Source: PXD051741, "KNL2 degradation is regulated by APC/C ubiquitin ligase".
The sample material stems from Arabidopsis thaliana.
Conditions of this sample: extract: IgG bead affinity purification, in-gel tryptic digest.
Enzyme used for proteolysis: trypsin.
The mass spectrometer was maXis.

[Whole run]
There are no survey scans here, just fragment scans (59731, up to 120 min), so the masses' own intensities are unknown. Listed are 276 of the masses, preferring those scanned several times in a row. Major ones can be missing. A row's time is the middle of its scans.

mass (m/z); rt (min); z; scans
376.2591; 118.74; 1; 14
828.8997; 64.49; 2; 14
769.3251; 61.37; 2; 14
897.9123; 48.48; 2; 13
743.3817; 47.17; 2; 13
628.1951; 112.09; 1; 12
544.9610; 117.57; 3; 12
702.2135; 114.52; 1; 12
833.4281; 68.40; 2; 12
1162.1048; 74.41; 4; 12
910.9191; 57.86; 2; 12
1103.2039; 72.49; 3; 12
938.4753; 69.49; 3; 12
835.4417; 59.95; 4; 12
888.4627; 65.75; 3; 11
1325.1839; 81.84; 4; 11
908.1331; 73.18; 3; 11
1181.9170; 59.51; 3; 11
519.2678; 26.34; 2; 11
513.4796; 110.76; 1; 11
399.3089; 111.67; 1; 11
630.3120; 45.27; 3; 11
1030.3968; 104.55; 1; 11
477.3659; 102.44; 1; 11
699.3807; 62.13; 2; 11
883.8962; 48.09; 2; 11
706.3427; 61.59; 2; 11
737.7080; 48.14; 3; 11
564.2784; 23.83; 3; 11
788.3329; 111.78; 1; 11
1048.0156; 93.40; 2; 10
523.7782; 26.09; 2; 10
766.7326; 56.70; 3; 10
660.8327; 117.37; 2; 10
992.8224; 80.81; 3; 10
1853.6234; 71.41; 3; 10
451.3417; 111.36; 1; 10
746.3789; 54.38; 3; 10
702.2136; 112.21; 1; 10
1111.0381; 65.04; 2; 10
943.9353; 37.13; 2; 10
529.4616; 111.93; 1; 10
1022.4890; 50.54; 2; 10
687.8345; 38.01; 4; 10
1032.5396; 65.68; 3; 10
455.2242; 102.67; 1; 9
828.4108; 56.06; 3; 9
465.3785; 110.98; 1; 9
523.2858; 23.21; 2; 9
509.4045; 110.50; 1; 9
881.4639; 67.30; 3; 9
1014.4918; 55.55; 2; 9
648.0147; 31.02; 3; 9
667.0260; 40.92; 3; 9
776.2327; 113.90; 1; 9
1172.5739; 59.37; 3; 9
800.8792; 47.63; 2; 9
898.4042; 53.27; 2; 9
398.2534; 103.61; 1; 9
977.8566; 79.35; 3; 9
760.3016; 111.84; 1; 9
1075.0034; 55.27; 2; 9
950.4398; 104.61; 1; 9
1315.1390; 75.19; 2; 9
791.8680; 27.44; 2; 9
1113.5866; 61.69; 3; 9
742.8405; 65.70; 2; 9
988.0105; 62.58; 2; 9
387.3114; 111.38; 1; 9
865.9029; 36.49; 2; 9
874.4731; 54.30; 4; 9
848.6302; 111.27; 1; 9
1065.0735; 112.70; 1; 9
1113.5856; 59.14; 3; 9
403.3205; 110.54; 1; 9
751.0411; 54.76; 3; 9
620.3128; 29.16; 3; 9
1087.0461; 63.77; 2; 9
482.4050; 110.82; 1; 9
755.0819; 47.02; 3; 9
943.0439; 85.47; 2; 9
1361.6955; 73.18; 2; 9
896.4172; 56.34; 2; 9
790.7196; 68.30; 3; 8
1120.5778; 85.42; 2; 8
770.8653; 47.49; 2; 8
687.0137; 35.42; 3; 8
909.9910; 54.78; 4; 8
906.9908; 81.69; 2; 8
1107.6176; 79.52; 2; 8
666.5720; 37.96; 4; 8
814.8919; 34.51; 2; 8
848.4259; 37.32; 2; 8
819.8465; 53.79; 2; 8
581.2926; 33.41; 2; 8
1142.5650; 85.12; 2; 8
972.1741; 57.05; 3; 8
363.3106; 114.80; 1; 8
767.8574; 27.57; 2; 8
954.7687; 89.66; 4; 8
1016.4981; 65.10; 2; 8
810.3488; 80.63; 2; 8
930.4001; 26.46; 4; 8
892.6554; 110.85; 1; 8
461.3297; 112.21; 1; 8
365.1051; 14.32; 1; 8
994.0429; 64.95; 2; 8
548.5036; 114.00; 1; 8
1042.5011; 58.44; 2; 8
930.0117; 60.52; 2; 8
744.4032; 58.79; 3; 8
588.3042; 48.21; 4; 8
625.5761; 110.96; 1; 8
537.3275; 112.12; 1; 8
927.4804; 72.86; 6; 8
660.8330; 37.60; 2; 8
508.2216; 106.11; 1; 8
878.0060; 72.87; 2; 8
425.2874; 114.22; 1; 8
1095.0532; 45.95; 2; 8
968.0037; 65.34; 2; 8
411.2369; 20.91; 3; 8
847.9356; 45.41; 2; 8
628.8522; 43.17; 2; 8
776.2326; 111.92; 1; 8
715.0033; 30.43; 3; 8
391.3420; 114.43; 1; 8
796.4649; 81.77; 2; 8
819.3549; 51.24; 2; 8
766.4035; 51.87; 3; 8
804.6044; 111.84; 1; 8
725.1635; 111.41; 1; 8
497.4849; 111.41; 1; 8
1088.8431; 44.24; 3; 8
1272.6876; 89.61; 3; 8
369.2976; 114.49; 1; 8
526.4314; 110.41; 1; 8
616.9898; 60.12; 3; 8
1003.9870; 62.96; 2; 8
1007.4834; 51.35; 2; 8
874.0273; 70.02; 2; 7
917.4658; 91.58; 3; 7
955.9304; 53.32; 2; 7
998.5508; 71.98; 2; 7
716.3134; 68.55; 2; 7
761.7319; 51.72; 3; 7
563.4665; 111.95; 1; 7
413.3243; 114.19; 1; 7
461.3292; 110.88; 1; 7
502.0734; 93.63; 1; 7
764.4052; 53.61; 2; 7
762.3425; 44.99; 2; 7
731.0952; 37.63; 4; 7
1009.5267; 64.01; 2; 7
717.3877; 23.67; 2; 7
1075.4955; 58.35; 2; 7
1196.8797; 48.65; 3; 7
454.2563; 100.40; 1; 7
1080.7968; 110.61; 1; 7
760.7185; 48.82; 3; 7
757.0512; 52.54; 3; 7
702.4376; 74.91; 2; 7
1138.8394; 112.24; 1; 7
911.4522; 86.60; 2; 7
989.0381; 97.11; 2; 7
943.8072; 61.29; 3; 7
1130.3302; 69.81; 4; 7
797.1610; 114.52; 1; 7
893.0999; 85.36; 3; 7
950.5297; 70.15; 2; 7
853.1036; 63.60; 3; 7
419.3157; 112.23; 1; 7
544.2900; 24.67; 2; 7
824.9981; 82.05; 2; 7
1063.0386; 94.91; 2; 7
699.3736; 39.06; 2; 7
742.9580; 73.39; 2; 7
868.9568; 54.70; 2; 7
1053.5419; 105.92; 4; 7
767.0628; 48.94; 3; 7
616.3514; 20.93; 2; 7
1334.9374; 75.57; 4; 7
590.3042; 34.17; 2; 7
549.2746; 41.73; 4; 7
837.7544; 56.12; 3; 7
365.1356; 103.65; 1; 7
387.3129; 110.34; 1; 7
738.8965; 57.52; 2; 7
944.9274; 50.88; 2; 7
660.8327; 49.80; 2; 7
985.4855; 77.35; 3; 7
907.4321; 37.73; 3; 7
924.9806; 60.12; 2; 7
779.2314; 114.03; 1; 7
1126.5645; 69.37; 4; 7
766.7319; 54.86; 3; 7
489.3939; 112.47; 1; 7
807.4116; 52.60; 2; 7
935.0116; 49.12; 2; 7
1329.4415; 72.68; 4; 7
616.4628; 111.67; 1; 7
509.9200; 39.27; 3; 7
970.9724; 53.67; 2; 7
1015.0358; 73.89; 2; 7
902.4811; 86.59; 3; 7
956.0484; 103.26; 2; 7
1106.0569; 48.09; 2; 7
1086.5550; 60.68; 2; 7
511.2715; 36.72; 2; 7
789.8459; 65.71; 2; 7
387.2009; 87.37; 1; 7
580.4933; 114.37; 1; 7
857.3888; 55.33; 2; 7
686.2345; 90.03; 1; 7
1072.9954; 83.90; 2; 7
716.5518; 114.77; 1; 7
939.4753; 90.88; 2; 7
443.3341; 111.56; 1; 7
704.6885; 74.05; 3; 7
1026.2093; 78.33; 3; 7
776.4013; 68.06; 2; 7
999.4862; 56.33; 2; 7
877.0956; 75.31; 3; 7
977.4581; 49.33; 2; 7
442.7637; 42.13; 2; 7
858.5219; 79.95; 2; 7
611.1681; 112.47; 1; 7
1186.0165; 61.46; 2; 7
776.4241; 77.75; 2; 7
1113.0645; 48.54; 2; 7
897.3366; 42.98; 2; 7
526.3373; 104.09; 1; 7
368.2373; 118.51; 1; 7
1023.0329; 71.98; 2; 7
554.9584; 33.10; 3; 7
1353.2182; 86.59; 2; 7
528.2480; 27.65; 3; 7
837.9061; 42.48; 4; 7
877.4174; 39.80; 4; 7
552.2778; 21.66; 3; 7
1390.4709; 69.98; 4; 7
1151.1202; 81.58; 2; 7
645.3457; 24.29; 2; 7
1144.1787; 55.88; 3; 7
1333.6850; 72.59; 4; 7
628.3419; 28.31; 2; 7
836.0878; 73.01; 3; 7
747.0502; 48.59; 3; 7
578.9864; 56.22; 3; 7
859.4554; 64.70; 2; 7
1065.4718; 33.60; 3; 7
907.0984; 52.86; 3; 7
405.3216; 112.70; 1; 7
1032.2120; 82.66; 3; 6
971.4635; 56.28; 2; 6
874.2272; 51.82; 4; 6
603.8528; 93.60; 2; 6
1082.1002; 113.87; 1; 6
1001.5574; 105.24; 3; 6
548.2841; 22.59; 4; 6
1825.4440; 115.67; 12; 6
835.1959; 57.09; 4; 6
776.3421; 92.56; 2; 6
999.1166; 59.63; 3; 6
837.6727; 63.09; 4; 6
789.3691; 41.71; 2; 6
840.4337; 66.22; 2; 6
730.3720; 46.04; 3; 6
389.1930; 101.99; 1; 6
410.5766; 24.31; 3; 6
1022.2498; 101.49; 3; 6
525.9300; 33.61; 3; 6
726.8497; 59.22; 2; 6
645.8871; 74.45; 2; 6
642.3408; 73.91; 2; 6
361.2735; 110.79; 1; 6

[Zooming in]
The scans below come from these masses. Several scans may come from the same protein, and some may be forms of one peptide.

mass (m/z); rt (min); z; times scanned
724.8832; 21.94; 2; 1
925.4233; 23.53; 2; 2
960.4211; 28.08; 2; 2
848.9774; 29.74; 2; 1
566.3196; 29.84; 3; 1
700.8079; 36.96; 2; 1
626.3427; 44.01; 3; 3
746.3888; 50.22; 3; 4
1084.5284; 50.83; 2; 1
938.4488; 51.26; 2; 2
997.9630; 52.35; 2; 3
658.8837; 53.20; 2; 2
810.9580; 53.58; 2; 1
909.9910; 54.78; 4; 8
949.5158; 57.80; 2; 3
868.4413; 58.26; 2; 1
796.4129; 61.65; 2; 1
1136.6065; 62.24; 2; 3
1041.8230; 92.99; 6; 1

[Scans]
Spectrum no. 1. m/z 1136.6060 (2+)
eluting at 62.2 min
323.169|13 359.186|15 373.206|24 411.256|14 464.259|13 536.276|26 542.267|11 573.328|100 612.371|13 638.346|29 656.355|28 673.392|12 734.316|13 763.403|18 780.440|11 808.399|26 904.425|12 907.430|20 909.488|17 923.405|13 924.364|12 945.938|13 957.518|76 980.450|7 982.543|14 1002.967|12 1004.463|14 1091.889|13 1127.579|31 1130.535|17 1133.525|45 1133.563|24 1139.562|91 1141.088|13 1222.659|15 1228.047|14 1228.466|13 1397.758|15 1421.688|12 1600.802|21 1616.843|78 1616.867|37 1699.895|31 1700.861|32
Ranking:
#1 LSSAPSLPEVQLSQYVPSLEK (prob. 0.90)
Protein: Eukaryotic translation initiation factor 3 subunit A (TIF3A1, Q9LD55)
Fragment annotation:
- 359.186: b4
- 573.328: y5
- 638.346: b7-H2O
- 656.355: b7
- 957.518: y17²⁺
- 1127.579: p-H2O²⁺
- 1222.659: b12
- 1600.802: b15
- 1616.843: y14
- 1699.895: b16

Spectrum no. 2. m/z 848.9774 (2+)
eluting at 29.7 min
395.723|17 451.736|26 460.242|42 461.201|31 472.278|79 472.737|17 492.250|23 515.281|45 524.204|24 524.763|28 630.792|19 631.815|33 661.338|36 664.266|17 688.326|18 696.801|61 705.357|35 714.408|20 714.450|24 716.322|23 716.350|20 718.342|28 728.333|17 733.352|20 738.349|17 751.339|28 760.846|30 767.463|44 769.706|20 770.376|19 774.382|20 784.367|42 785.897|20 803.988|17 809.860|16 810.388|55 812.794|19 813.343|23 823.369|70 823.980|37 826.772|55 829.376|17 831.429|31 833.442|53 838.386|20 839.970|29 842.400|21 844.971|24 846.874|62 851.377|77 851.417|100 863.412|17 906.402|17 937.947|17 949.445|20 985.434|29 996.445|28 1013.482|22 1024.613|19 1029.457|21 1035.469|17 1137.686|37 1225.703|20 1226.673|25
Ranking:
#1 SSSQAVLEKPVVPVEK (prob. 0.90)
Protein: Bromo domain-containing protein (AN1_LOCUS4862, A0A654EJ92)
Fragment annotation:
- 461.201: b5
- 472.278: y4
- 767.463: y7
- 839.970: p-H2O²⁺
- 1024.613: y9
- 1137.686: y10
- 1225.703: b12

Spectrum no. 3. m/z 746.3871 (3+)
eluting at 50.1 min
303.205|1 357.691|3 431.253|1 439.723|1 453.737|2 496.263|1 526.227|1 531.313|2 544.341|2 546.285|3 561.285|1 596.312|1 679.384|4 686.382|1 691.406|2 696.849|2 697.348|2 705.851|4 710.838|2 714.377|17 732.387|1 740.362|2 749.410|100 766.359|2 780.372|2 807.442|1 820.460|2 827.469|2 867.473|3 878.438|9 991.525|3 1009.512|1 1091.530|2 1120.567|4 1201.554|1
Ranking:
#1 KKGSSPEISGPLYTTSSTLHF (prob. 0.60)
Protein: At1g58070 (WAL, Q9C6F8), if the peptide is right
Fragment annotation:
- 357.691: b7²⁺
- 686.382: a7
- 696.849: y13-H2O²⁺
- 697.348: b7-NH3
- 705.851: y13²⁺
- 714.377: b7
- 827.469: b8

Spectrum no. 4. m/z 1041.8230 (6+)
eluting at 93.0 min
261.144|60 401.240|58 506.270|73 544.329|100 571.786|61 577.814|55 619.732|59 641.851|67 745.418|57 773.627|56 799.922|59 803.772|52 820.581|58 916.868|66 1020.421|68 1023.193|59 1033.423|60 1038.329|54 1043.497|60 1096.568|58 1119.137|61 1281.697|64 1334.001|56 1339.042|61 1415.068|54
Ranking: unassigned

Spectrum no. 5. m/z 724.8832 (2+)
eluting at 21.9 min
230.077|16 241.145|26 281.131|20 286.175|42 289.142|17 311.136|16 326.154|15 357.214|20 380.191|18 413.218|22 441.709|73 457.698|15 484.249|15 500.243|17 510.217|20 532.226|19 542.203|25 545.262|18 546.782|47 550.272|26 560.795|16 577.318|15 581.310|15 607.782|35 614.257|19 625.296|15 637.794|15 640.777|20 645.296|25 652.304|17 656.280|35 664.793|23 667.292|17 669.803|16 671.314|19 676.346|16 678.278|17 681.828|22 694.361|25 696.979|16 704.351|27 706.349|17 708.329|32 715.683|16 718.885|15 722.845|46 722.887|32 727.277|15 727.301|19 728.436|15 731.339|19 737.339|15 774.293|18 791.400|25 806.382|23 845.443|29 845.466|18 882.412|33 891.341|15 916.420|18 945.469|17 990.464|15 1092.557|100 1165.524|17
Ranking:
#1 TALAPLPNNTSHGR (prob. 0.90)
Protein: KIN14B-interacting protein At4g14310 (At4g14310, F4JUQ2)
Fragment annotation:
- 286.175: b3
- 357.214: b4
- 441.709: y8²⁺
- 546.782: y10²⁺
- 671.314: y6
- 882.412: y8
- 1092.557: y10

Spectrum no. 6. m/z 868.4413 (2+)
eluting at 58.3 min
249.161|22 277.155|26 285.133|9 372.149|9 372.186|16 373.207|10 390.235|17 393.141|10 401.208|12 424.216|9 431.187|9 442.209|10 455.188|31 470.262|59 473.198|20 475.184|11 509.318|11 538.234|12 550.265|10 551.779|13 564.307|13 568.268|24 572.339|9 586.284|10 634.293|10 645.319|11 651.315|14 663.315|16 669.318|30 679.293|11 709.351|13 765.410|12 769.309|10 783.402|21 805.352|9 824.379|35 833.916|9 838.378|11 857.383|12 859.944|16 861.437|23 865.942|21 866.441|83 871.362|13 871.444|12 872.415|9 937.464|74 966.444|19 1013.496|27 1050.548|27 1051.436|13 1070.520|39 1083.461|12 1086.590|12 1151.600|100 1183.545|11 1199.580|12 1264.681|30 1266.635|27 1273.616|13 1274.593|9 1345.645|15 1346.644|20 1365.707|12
Ranking:
#1 LYIFQGPSDLMPPEK selected as M+1 (prob. 0.75)
Protein: hypothetical protein (AT9943_LOCUS20782, A0A7G2FCA0), if the peptide is right
Fragment annotation:
- 249.161: a2
- 277.155: b2
- 373.207: y3
- 390.235: b3
- 470.262: y4
- 1013.496: y9
- 1070.520: y10
- 1345.645: y12
- 1346.644: y12 M+1

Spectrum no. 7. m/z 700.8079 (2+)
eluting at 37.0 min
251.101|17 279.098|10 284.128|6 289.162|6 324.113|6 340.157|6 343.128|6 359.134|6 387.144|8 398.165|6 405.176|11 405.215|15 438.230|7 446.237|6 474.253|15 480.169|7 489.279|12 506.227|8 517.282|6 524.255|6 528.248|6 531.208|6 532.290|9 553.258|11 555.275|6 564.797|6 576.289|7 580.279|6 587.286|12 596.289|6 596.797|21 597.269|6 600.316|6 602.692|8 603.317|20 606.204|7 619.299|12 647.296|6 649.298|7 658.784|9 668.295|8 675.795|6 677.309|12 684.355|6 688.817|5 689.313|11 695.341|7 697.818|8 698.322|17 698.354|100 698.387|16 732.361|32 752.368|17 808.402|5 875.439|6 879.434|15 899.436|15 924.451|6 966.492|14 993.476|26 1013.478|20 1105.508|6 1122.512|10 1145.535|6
Ranking:
#1 DYENFENTVNR (prob. 0.99)
Protein: Suppressor of forked domain-containing protein (AN1_LOCUS1912, A0A654EFT6)
Fragment annotation:
- 251.101: a2
- 279.098: b2
- 289.162: y2
- 489.279: y4
- 603.317: y5
- 732.361: y6
- 879.434: y7
- 993.476: y8
- 1122.512: y9

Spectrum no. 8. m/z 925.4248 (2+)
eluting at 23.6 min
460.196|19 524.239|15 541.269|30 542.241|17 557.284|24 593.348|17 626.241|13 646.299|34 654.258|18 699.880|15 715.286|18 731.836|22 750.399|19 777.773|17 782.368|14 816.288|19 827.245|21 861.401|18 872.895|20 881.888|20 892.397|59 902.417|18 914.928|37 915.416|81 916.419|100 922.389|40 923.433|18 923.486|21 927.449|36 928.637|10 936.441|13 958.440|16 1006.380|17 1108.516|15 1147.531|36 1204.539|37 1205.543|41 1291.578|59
Ranking:
#1 QTTEVSGPSAPTSSETDR (prob. 0.90)
Protein: Eukaryotic translation initiation factor 3 subunit A (TIF3A1, Q9LD55)
Fragment annotation:
- 460.196: b4
- 541.269: b5-H2O
- 542.241: b5-NH3
- 646.299: b6
- 782.368: b8-H2O
- 861.401: y17²⁺
- 892.397: y8
- 916.419: p-H2O²⁺
- 958.440: b10
- 1147.531: y11
- 1204.539: y12
- 1205.543: y12 M+1
- 1291.578: y13

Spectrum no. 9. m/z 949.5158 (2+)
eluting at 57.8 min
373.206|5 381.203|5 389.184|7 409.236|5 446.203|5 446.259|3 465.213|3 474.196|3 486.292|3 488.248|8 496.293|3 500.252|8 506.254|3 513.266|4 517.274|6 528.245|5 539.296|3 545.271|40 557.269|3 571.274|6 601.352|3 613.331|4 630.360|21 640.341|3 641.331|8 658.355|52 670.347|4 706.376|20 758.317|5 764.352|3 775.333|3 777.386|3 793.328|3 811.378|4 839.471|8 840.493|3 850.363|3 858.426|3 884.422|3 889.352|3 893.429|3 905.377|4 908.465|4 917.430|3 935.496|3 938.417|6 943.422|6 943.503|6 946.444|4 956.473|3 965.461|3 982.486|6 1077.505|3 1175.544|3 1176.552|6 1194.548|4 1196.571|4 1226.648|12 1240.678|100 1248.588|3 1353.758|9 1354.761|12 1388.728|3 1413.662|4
Ranking:
#1 YGPQVIPISPDQIETLK (prob. 0.90)
Protein: ATP-dependent DNA helicase 2 subunit KU80 (KU80, Q9FQ09)
Fragment annotation:
- 446.203: b4
- 517.274: a5
- 528.245: b5-NH3
- 545.271: b5
- 630.360: a6
- 640.341: b6-H2O
- 641.331: b6-NH3
- 658.355: b6
- 839.471: y15²⁺
- 943.503: y8
- 1240.678: y11
- 1353.758: y12
- 1354.761: y12 M+1

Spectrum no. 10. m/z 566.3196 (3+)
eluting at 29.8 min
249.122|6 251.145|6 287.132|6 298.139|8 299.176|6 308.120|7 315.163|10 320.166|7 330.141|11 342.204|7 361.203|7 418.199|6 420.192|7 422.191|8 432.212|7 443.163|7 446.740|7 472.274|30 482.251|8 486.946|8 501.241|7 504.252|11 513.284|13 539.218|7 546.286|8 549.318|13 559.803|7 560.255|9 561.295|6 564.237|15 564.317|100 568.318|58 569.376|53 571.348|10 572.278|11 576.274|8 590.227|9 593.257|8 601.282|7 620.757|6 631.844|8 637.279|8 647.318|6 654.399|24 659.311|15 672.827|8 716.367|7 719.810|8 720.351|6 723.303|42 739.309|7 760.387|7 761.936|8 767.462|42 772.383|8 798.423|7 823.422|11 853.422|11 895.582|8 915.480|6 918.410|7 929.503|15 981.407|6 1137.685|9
Same neutral mass as scan 2, at another charge and at about the same time. Recurring here: scan 2's y4, y7 and y10.
Ranking:
#1 SSSQAVLEKPVVPVEK (prob. 0.90)
Protein: Bromo domain-containing protein (AN1_LOCUS4862, A0A654EJ92)
Fragment annotation:
- 472.274: y4
- 571.348: y5
- 654.399: y12²⁺
- 761.936: y14²⁺
- 767.462: y7
- 1137.685: y10

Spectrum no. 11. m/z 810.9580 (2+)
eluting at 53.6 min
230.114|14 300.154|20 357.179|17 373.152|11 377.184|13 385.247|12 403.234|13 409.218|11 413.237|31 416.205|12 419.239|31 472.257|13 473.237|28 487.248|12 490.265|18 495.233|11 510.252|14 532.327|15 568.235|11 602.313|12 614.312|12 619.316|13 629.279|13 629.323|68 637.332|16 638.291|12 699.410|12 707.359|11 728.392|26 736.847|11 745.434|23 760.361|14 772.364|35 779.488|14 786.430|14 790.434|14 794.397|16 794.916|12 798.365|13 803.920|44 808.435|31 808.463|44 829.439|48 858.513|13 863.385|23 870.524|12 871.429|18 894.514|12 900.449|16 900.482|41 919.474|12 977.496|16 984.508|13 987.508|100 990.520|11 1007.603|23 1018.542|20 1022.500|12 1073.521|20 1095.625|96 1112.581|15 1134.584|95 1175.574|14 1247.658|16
Ranking:
#1 DLQGTVLDGHALILR (prob. 0.90)
Protein: hypothetical protein (AT9943_LOCUS16103, A0A7G2F242)
Fragment annotation:
- 357.179: b3
- 510.252: b10-NH3²⁺
- 602.313: b12-NH3²⁺
- 614.312: b6
- 779.488: y7
- 894.514: y8
- 1007.603: y9

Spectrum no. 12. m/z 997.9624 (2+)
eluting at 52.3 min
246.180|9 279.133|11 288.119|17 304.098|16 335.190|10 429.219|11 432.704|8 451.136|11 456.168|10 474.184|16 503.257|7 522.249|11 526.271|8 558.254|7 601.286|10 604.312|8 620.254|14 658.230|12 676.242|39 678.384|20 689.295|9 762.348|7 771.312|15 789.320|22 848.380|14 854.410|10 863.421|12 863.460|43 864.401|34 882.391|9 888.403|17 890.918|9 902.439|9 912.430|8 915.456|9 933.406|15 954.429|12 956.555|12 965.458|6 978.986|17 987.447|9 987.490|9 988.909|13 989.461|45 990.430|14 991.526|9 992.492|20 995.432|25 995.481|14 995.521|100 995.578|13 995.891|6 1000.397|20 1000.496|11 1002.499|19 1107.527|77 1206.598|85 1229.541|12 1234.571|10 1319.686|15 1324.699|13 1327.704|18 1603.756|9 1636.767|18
Ranking:
#1 SEAADSDIVDENAGDFIVK (prob. 0.99)
Protein: ATP-dependent DNA helicase 2 subunit KU80 (KU80, Q9FQ09)
Fragment annotation:
- 246.180: y2
- 288.119: b3
- 456.168: b5-H2O
- 474.184: b5
- 658.230: b7-H2O
- 676.242: b7
- 678.384: y6
- 771.312: b8-H2O
- 789.320: b8
- 854.410: y16²⁺
- 863.460: y8
- 888.403: b9
- 954.429: y18²⁺
- 989.461: p-NH3²⁺
- 992.492: y9
- 1107.527: y10
- 1206.598: y11
- 1319.686: y12
- 1636.767: y15

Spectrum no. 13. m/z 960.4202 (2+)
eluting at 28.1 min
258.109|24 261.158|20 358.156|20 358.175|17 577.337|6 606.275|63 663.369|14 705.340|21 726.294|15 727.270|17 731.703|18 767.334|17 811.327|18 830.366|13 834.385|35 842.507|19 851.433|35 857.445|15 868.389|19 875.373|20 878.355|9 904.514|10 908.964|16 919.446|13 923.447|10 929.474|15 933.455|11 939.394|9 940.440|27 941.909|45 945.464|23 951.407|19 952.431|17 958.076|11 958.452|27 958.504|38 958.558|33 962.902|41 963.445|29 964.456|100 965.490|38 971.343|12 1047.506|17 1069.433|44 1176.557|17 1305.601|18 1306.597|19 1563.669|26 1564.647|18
Ranking:
#1 QEVEEEENVEVESENK (prob. 0.99)
Protein: Bromo domain-containing protein (AN1_LOCUS4862, A0A654EJ92)
Fragment annotation:
- 258.109: b2
- 261.158: y2
- 606.275: y5
- 705.340: y6
- 726.294: b6-H2O
- 727.270: b6-NH3
- 834.385: y7
- 933.455: y8
- 951.407: p-H2O²⁺
- 1047.506: y9
- 1069.433: b9-NH3
- 1176.557: y10
- 1305.601: y11
- 1306.597: y11 M+1
- 1563.669: y13

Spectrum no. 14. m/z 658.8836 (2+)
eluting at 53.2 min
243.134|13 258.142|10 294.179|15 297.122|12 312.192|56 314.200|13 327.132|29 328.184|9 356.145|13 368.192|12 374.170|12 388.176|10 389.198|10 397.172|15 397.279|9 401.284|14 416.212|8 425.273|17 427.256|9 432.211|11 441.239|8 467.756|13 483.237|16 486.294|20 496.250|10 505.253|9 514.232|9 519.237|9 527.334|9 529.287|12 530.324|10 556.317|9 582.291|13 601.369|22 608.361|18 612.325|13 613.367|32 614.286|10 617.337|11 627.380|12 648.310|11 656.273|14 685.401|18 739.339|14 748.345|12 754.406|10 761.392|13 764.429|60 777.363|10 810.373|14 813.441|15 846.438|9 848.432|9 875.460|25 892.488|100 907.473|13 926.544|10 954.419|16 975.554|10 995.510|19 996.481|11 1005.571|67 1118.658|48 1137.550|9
Ranking:
#1 TPLLQYAEIIR (prob. 0.99)
Protein: Nucleolar complex-associated protein 2 (NOC2, Q9ZPV5)
Fragment annotation:
- 243.134: internal EI
- 294.179: b3-H2O
- 312.192: b3
- 397.279: a4
- 401.284: y3
- 425.273: b4
- 427.256: internal AEII
- 530.324: y4
- 601.369: y5
- 608.361: y10²⁺
- 764.429: y6
- 875.460: y7-NH3
- 892.488: y7
- 1005.571: y8
- 1118.658: y9

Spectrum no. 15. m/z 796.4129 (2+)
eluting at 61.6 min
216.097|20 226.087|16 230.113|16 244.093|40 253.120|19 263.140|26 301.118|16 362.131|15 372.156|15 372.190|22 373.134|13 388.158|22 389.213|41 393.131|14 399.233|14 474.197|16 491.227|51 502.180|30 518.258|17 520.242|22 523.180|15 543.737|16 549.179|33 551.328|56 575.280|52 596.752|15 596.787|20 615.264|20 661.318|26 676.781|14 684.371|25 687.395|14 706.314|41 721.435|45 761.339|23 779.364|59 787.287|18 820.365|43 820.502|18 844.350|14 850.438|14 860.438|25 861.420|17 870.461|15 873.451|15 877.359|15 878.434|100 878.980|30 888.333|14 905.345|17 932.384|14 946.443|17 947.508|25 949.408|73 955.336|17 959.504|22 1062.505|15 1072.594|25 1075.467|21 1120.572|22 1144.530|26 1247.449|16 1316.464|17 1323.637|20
Ranking:
#1 ADK[Acetyl]YIVEEAEALAK (prob. 0.60)
#2 [Acetyl]-ADKYIVEEAEALAK (prob. 0.30)
Protein: Suppressor of forked domain-containing protein (AN1_LOCUS1912, A0A654EFT6)
Fragment annotation, taking the likeliest candidate:
- 520.242: b4
- 860.438: y8
- 959.504: y9
- 1072.594: y10

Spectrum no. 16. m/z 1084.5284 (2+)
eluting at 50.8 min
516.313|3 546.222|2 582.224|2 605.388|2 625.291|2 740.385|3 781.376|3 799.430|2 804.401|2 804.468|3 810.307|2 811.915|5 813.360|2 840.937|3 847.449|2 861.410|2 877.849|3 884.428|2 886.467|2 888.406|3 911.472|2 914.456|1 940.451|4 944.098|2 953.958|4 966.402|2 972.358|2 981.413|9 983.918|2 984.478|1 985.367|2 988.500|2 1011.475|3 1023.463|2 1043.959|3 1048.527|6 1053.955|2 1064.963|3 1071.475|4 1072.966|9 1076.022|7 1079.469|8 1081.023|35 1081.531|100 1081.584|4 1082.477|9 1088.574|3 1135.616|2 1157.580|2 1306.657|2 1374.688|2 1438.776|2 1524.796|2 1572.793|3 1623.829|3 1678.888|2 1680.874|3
Ranking:
#1 MEVDAPSPIAGSVDPADNIAAK (prob. 0.90)
Protein: Bromo domain-containing protein (AN1_LOCUS4862, A0A654EJ92)
Fragment annotation:
- 516.313: y5
- 546.222: b5
- 799.430: y8
- 811.915: y17²⁺
- 847.449: y18²⁺
- 914.456: y9
- 940.451: b9
- 1011.475: b10
- 1076.022: p-NH3²⁺
- 1157.580: y12
- 1438.776: y15

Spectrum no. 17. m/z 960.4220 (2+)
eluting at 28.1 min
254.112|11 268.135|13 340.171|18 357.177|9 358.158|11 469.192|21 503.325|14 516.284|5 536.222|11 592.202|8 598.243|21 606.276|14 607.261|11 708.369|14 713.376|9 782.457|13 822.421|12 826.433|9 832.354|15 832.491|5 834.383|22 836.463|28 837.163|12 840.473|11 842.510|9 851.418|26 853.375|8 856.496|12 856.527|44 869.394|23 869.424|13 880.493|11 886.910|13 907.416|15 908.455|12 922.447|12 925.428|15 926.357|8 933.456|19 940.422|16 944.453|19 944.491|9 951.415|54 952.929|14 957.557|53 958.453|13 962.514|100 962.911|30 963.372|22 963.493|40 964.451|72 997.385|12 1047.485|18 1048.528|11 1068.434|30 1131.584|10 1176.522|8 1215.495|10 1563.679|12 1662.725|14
The same precursor as scan 13 and at about the same time. Recurring here: scan 13's y5, y7, y8, y9 and y13.
Ranking:
#1 QEVEEEENVEVESENK (prob. 0.99)
Protein: Bromo domain-containing protein (AN1_LOCUS4862, A0A654EJ92)
Fragment annotation:
- 357.177: b3
- 358.158: internal EVE
- 469.192: b4-NH3
- 598.243: b5-NH3
- 606.276: y5
- 834.383: y7
- 933.456: y8
- 951.415: p-H2O²⁺
- 1047.485: y9
- 1068.434: b9-H2O
- 1176.522: y10
- 1215.495: b10
- 1563.679: y13
- 1662.725: y14

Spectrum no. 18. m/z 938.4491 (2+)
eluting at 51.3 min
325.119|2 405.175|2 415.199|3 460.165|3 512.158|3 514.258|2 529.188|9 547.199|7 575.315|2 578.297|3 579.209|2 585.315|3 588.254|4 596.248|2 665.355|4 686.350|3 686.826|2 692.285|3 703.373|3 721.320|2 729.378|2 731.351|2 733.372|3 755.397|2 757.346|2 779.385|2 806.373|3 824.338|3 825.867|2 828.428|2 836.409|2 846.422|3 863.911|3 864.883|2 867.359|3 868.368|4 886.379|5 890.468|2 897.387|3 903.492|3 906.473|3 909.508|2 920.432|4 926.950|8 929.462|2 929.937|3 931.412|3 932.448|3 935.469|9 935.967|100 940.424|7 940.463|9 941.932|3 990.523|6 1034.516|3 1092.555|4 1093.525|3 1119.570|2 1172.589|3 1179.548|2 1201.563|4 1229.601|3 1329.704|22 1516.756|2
Ranking:
#1 GEEGSSPLESSLQDVVSR (prob. 0.90)
Protein: Suppressor of forked domain-containing protein (AN1_LOCUS1912, A0A654EFT6)
Fragment annotation:
- 460.165: b5
- 529.188: b6-H2O
- 547.199: b6
- 575.315: y5
- 665.355: y12²⁺
- 686.350: y6-NH3
- 703.373: y6
- 836.409: y16-H2O²⁺
- 868.368: b9-H2O
- 886.379: b9
- 903.492: y8
- 929.937: p-NH3²⁺
- 990.523: y9
- 1119.570: y10
- 1329.704: y12

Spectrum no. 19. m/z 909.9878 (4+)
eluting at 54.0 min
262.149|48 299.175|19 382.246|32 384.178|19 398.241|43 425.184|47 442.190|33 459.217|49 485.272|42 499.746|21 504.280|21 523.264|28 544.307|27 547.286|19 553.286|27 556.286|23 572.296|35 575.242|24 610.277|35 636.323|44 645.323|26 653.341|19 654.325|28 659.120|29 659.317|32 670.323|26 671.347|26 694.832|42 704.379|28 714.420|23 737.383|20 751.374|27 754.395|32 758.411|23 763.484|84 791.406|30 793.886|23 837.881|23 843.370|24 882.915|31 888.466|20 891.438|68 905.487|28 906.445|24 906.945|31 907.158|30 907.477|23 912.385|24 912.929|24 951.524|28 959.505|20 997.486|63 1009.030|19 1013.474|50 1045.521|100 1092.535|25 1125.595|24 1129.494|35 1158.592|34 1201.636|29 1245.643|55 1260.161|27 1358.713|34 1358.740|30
Ranking: none found

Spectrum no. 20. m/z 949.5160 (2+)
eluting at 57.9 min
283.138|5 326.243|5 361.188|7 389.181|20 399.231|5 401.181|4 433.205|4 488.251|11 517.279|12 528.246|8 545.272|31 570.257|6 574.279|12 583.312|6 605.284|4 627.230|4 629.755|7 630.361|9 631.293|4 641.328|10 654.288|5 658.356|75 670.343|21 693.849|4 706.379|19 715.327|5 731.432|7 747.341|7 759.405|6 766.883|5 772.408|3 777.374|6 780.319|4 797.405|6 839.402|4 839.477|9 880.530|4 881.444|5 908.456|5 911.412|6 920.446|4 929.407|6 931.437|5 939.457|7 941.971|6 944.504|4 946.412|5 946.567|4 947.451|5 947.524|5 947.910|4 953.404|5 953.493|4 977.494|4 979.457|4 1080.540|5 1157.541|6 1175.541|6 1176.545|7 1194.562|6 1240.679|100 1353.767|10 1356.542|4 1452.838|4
The same precursor as scan 9 and at about the same time. Shared peaks include that scan's b5, b6, y11, y12 and y15²⁺.
Ranking:
#1 YGPQVIPISPDQIETLK (prob. 0.90)
Protein: ATP-dependent DNA helicase 2 subunit KU80 (KU80, Q9FQ09)
Fragment annotation:
- 283.138: internal GPQ
- 517.279: a5
- 528.246: b5-NH3
- 545.272: b5
- 630.361: a6
- 641.328: b6-NH3
- 658.356: b6
- 731.432: y6
- 839.477: y15²⁺
- 1240.679: y11
- 1353.767: y12
- 1452.838: y13

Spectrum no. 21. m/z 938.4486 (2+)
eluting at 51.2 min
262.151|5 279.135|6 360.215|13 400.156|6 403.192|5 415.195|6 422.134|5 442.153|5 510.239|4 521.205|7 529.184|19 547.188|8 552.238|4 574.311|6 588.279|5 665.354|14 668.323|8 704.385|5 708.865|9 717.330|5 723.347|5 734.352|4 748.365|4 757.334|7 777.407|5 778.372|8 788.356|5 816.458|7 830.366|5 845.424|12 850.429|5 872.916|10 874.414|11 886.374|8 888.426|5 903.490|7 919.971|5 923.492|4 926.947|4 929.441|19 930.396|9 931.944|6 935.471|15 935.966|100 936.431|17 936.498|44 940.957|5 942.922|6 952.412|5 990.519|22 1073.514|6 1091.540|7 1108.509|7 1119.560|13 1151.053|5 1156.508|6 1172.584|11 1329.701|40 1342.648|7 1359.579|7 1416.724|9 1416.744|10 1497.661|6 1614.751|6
Same precursor as scan 18 and at about the same time. Shared peaks include scan 18's b9, y8, y9, y10, y12 and y12²⁺.
Ranking:
#1 GEEGSSPLESSLQDVVSR (prob. 0.90)
Protein: Suppressor of forked domain-containing protein (AN1_LOCUS1912, A0A654EFT6)
Fragment annotation:
- 262.151: y2
- 442.153: b5-H2O
- 529.184: b6-H2O
- 665.354: y12²⁺
- 708.865: y13²⁺
- 757.334: b8
- 816.458: y7
- 845.424: y16²⁺
- 886.374: b9
- 903.490: y8
- 929.441: p-H2O²⁺
- 990.519: y9
- 1119.560: y10
- 1329.701: y12
- 1416.724: y13
- 1497.661: b15-H2O
- 1614.751: b16

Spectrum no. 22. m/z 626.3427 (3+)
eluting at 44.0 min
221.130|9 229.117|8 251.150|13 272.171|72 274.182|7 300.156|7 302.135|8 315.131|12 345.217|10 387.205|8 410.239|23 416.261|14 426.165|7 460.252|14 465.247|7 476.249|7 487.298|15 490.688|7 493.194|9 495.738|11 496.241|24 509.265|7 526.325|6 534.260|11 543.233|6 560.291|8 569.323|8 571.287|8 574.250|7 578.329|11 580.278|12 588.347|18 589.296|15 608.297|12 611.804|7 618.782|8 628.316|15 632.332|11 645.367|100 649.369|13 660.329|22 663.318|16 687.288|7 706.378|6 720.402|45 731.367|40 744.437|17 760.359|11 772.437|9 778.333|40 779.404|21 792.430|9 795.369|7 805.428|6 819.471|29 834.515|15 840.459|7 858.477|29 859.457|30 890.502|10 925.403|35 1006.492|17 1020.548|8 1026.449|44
Ranking:
#1 LHVEVAAVAENVGTAGALR (prob. 0.90)
Protein: Translation initiation factor eIF2B subunit gamma (At5g19485, Q1G3F7)
Fragment annotation:
- 251.150: b2
- 300.156: internal EVA
- 315.131: internal AEN
- 410.239: b8²⁺
- 416.261: y4
- 465.247: internal HVEV
- 487.298: y5
- 578.329: b5
- 588.347: y6
- 645.367: y7
- 649.369: b6
- 720.402: b7
- 744.437: y8
- 805.428: y17-NH3²⁺
- 819.471: b8
- 840.459: y9-H2O
- 858.477: y9
- 890.502: b9

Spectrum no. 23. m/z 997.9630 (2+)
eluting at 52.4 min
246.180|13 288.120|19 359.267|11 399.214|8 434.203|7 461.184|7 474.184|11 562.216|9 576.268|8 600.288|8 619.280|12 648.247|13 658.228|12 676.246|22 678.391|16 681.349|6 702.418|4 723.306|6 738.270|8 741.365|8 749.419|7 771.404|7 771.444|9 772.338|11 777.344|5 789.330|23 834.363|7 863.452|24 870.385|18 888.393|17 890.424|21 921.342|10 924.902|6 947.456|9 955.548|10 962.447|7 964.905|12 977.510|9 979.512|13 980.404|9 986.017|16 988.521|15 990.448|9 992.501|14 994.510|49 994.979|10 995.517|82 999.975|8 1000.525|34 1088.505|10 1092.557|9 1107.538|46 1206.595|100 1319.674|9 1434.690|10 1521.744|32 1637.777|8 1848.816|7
The same precursor as scan 12 and at about the same time. The peaks in common include that scan's b9, y2, y6, y8, y9, y10, y11 and y12.
Ranking:
#1 SEAADSDIVDENAGDFIVK (prob. 0.99)
Protein: ATP-dependent DNA helicase 2 subunit KU80 (KU80, Q9FQ09)
Fragment annotation:
- 246.180: y2
- 288.120: b3
- 359.267: y3
- 474.184: b5
- 648.247: a7
- 658.228: b7-H2O
- 676.246: b7
- 678.391: y6
- 749.419: y7
- 789.330: b8
- 863.452: y8
- 870.385: b9-H2O
- 888.393: b9
- 992.501: y9
- 1107.538: y10
- 1206.595: y11
- 1319.674: y12
- 1434.690: y13
- 1521.744: y14
- 1848.816: b18

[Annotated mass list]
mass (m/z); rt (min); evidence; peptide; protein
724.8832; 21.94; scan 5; TALAPLPNNTSHGR; At4g14310
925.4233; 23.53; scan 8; QTTEVSGPSAPTSSETDR; TIF3A1
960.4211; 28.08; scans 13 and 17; QEVEEEENVEVESENK; Bromo domain-containing protein (A0A654EJ92)
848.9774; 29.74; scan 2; SSSQAVLEKPVVPVEK; Bromo domain-containing protein (A0A654EJ92)
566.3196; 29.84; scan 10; SSSQAVLEKPVVPVEK; Bromo domain-containing protein (A0A654EJ92)
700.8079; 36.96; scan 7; DYENFENTVNR; Suppressor of forked domain-containing protein (A0A654EFT6)
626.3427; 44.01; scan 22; LHVEVAAVAENVGTAGALR; Translation initiation factor eIF2B subunit gamma (Q1G3F7)
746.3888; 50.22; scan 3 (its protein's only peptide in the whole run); KKGSSPEISGPLYTTSSTLHF (uncertain); WAL, if the peptide is right (rests on one peptide)
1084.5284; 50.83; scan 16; MEVDAPSPIAGSVDPADNIAAK; Bromo domain-containing protein (A0A654EJ92)
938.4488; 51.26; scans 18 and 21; GEEGSSPLESSLQDVVSR; Suppressor of forked domain-containing protein (A0A654EFT6)
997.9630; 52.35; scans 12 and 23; SEAADSDIVDENAGDFIVK; KU80
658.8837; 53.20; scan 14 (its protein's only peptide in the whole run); TPLLQYAEIIR; NOC2 (rests on one peptide)
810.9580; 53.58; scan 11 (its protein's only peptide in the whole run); DLQGTVLDGHALILR; hypothetical protein (A0A7G2F242) (rests on one peptide)
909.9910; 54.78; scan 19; unassigned; -
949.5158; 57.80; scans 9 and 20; YGPQVIPISPDQIETLK; KU80
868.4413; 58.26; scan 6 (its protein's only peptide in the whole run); LYIFQGPSDLMPPEK selected as M+1 (uncertain); hypothetical protein (A0A7G2FCA0), if the peptide is right (rests on one peptide)
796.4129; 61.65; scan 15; ADK[Acetyl]YIVEEAEALAK (site uncertain); Suppressor of forked domain-containing protein (A0A654EFT6)
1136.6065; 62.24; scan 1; LSSAPSLPEVQLSQYVPSLEK; TIF3A1
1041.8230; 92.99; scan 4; unassigned; -

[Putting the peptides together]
- Scans 1 and 8: 2 peptides of Eukaryotic translation initiation factor 3 subunit A (TIF3A1, Q9LD55). These scans cover residues 428-448 and 903-920 of its 987 residues.
- Scans 2, 10, 13, 16 and 17: 3 peptides of Bromo domain-containing protein (AN1_LOCUS4862, A0A654EJ92). These scans cover residues 53-74, 102-117 and 429-444 of its 573 residues.
- Scans 7, 15, 18 and 21: 3 peptides of Suppressor of forked domain-containing protein (AN1_LOCUS1912, A0A654EFT6). These scans cover residues 2-15, 165-175 and 472-489 of its 734 residues.
- Scans 9, 12, 20 and 23: 2 peptides of ATP-dependent DNA helicase 2 subunit KU80 (KU80, Q9FQ09). These scans cover residues 292-308 and 655-673 of its 680 residues.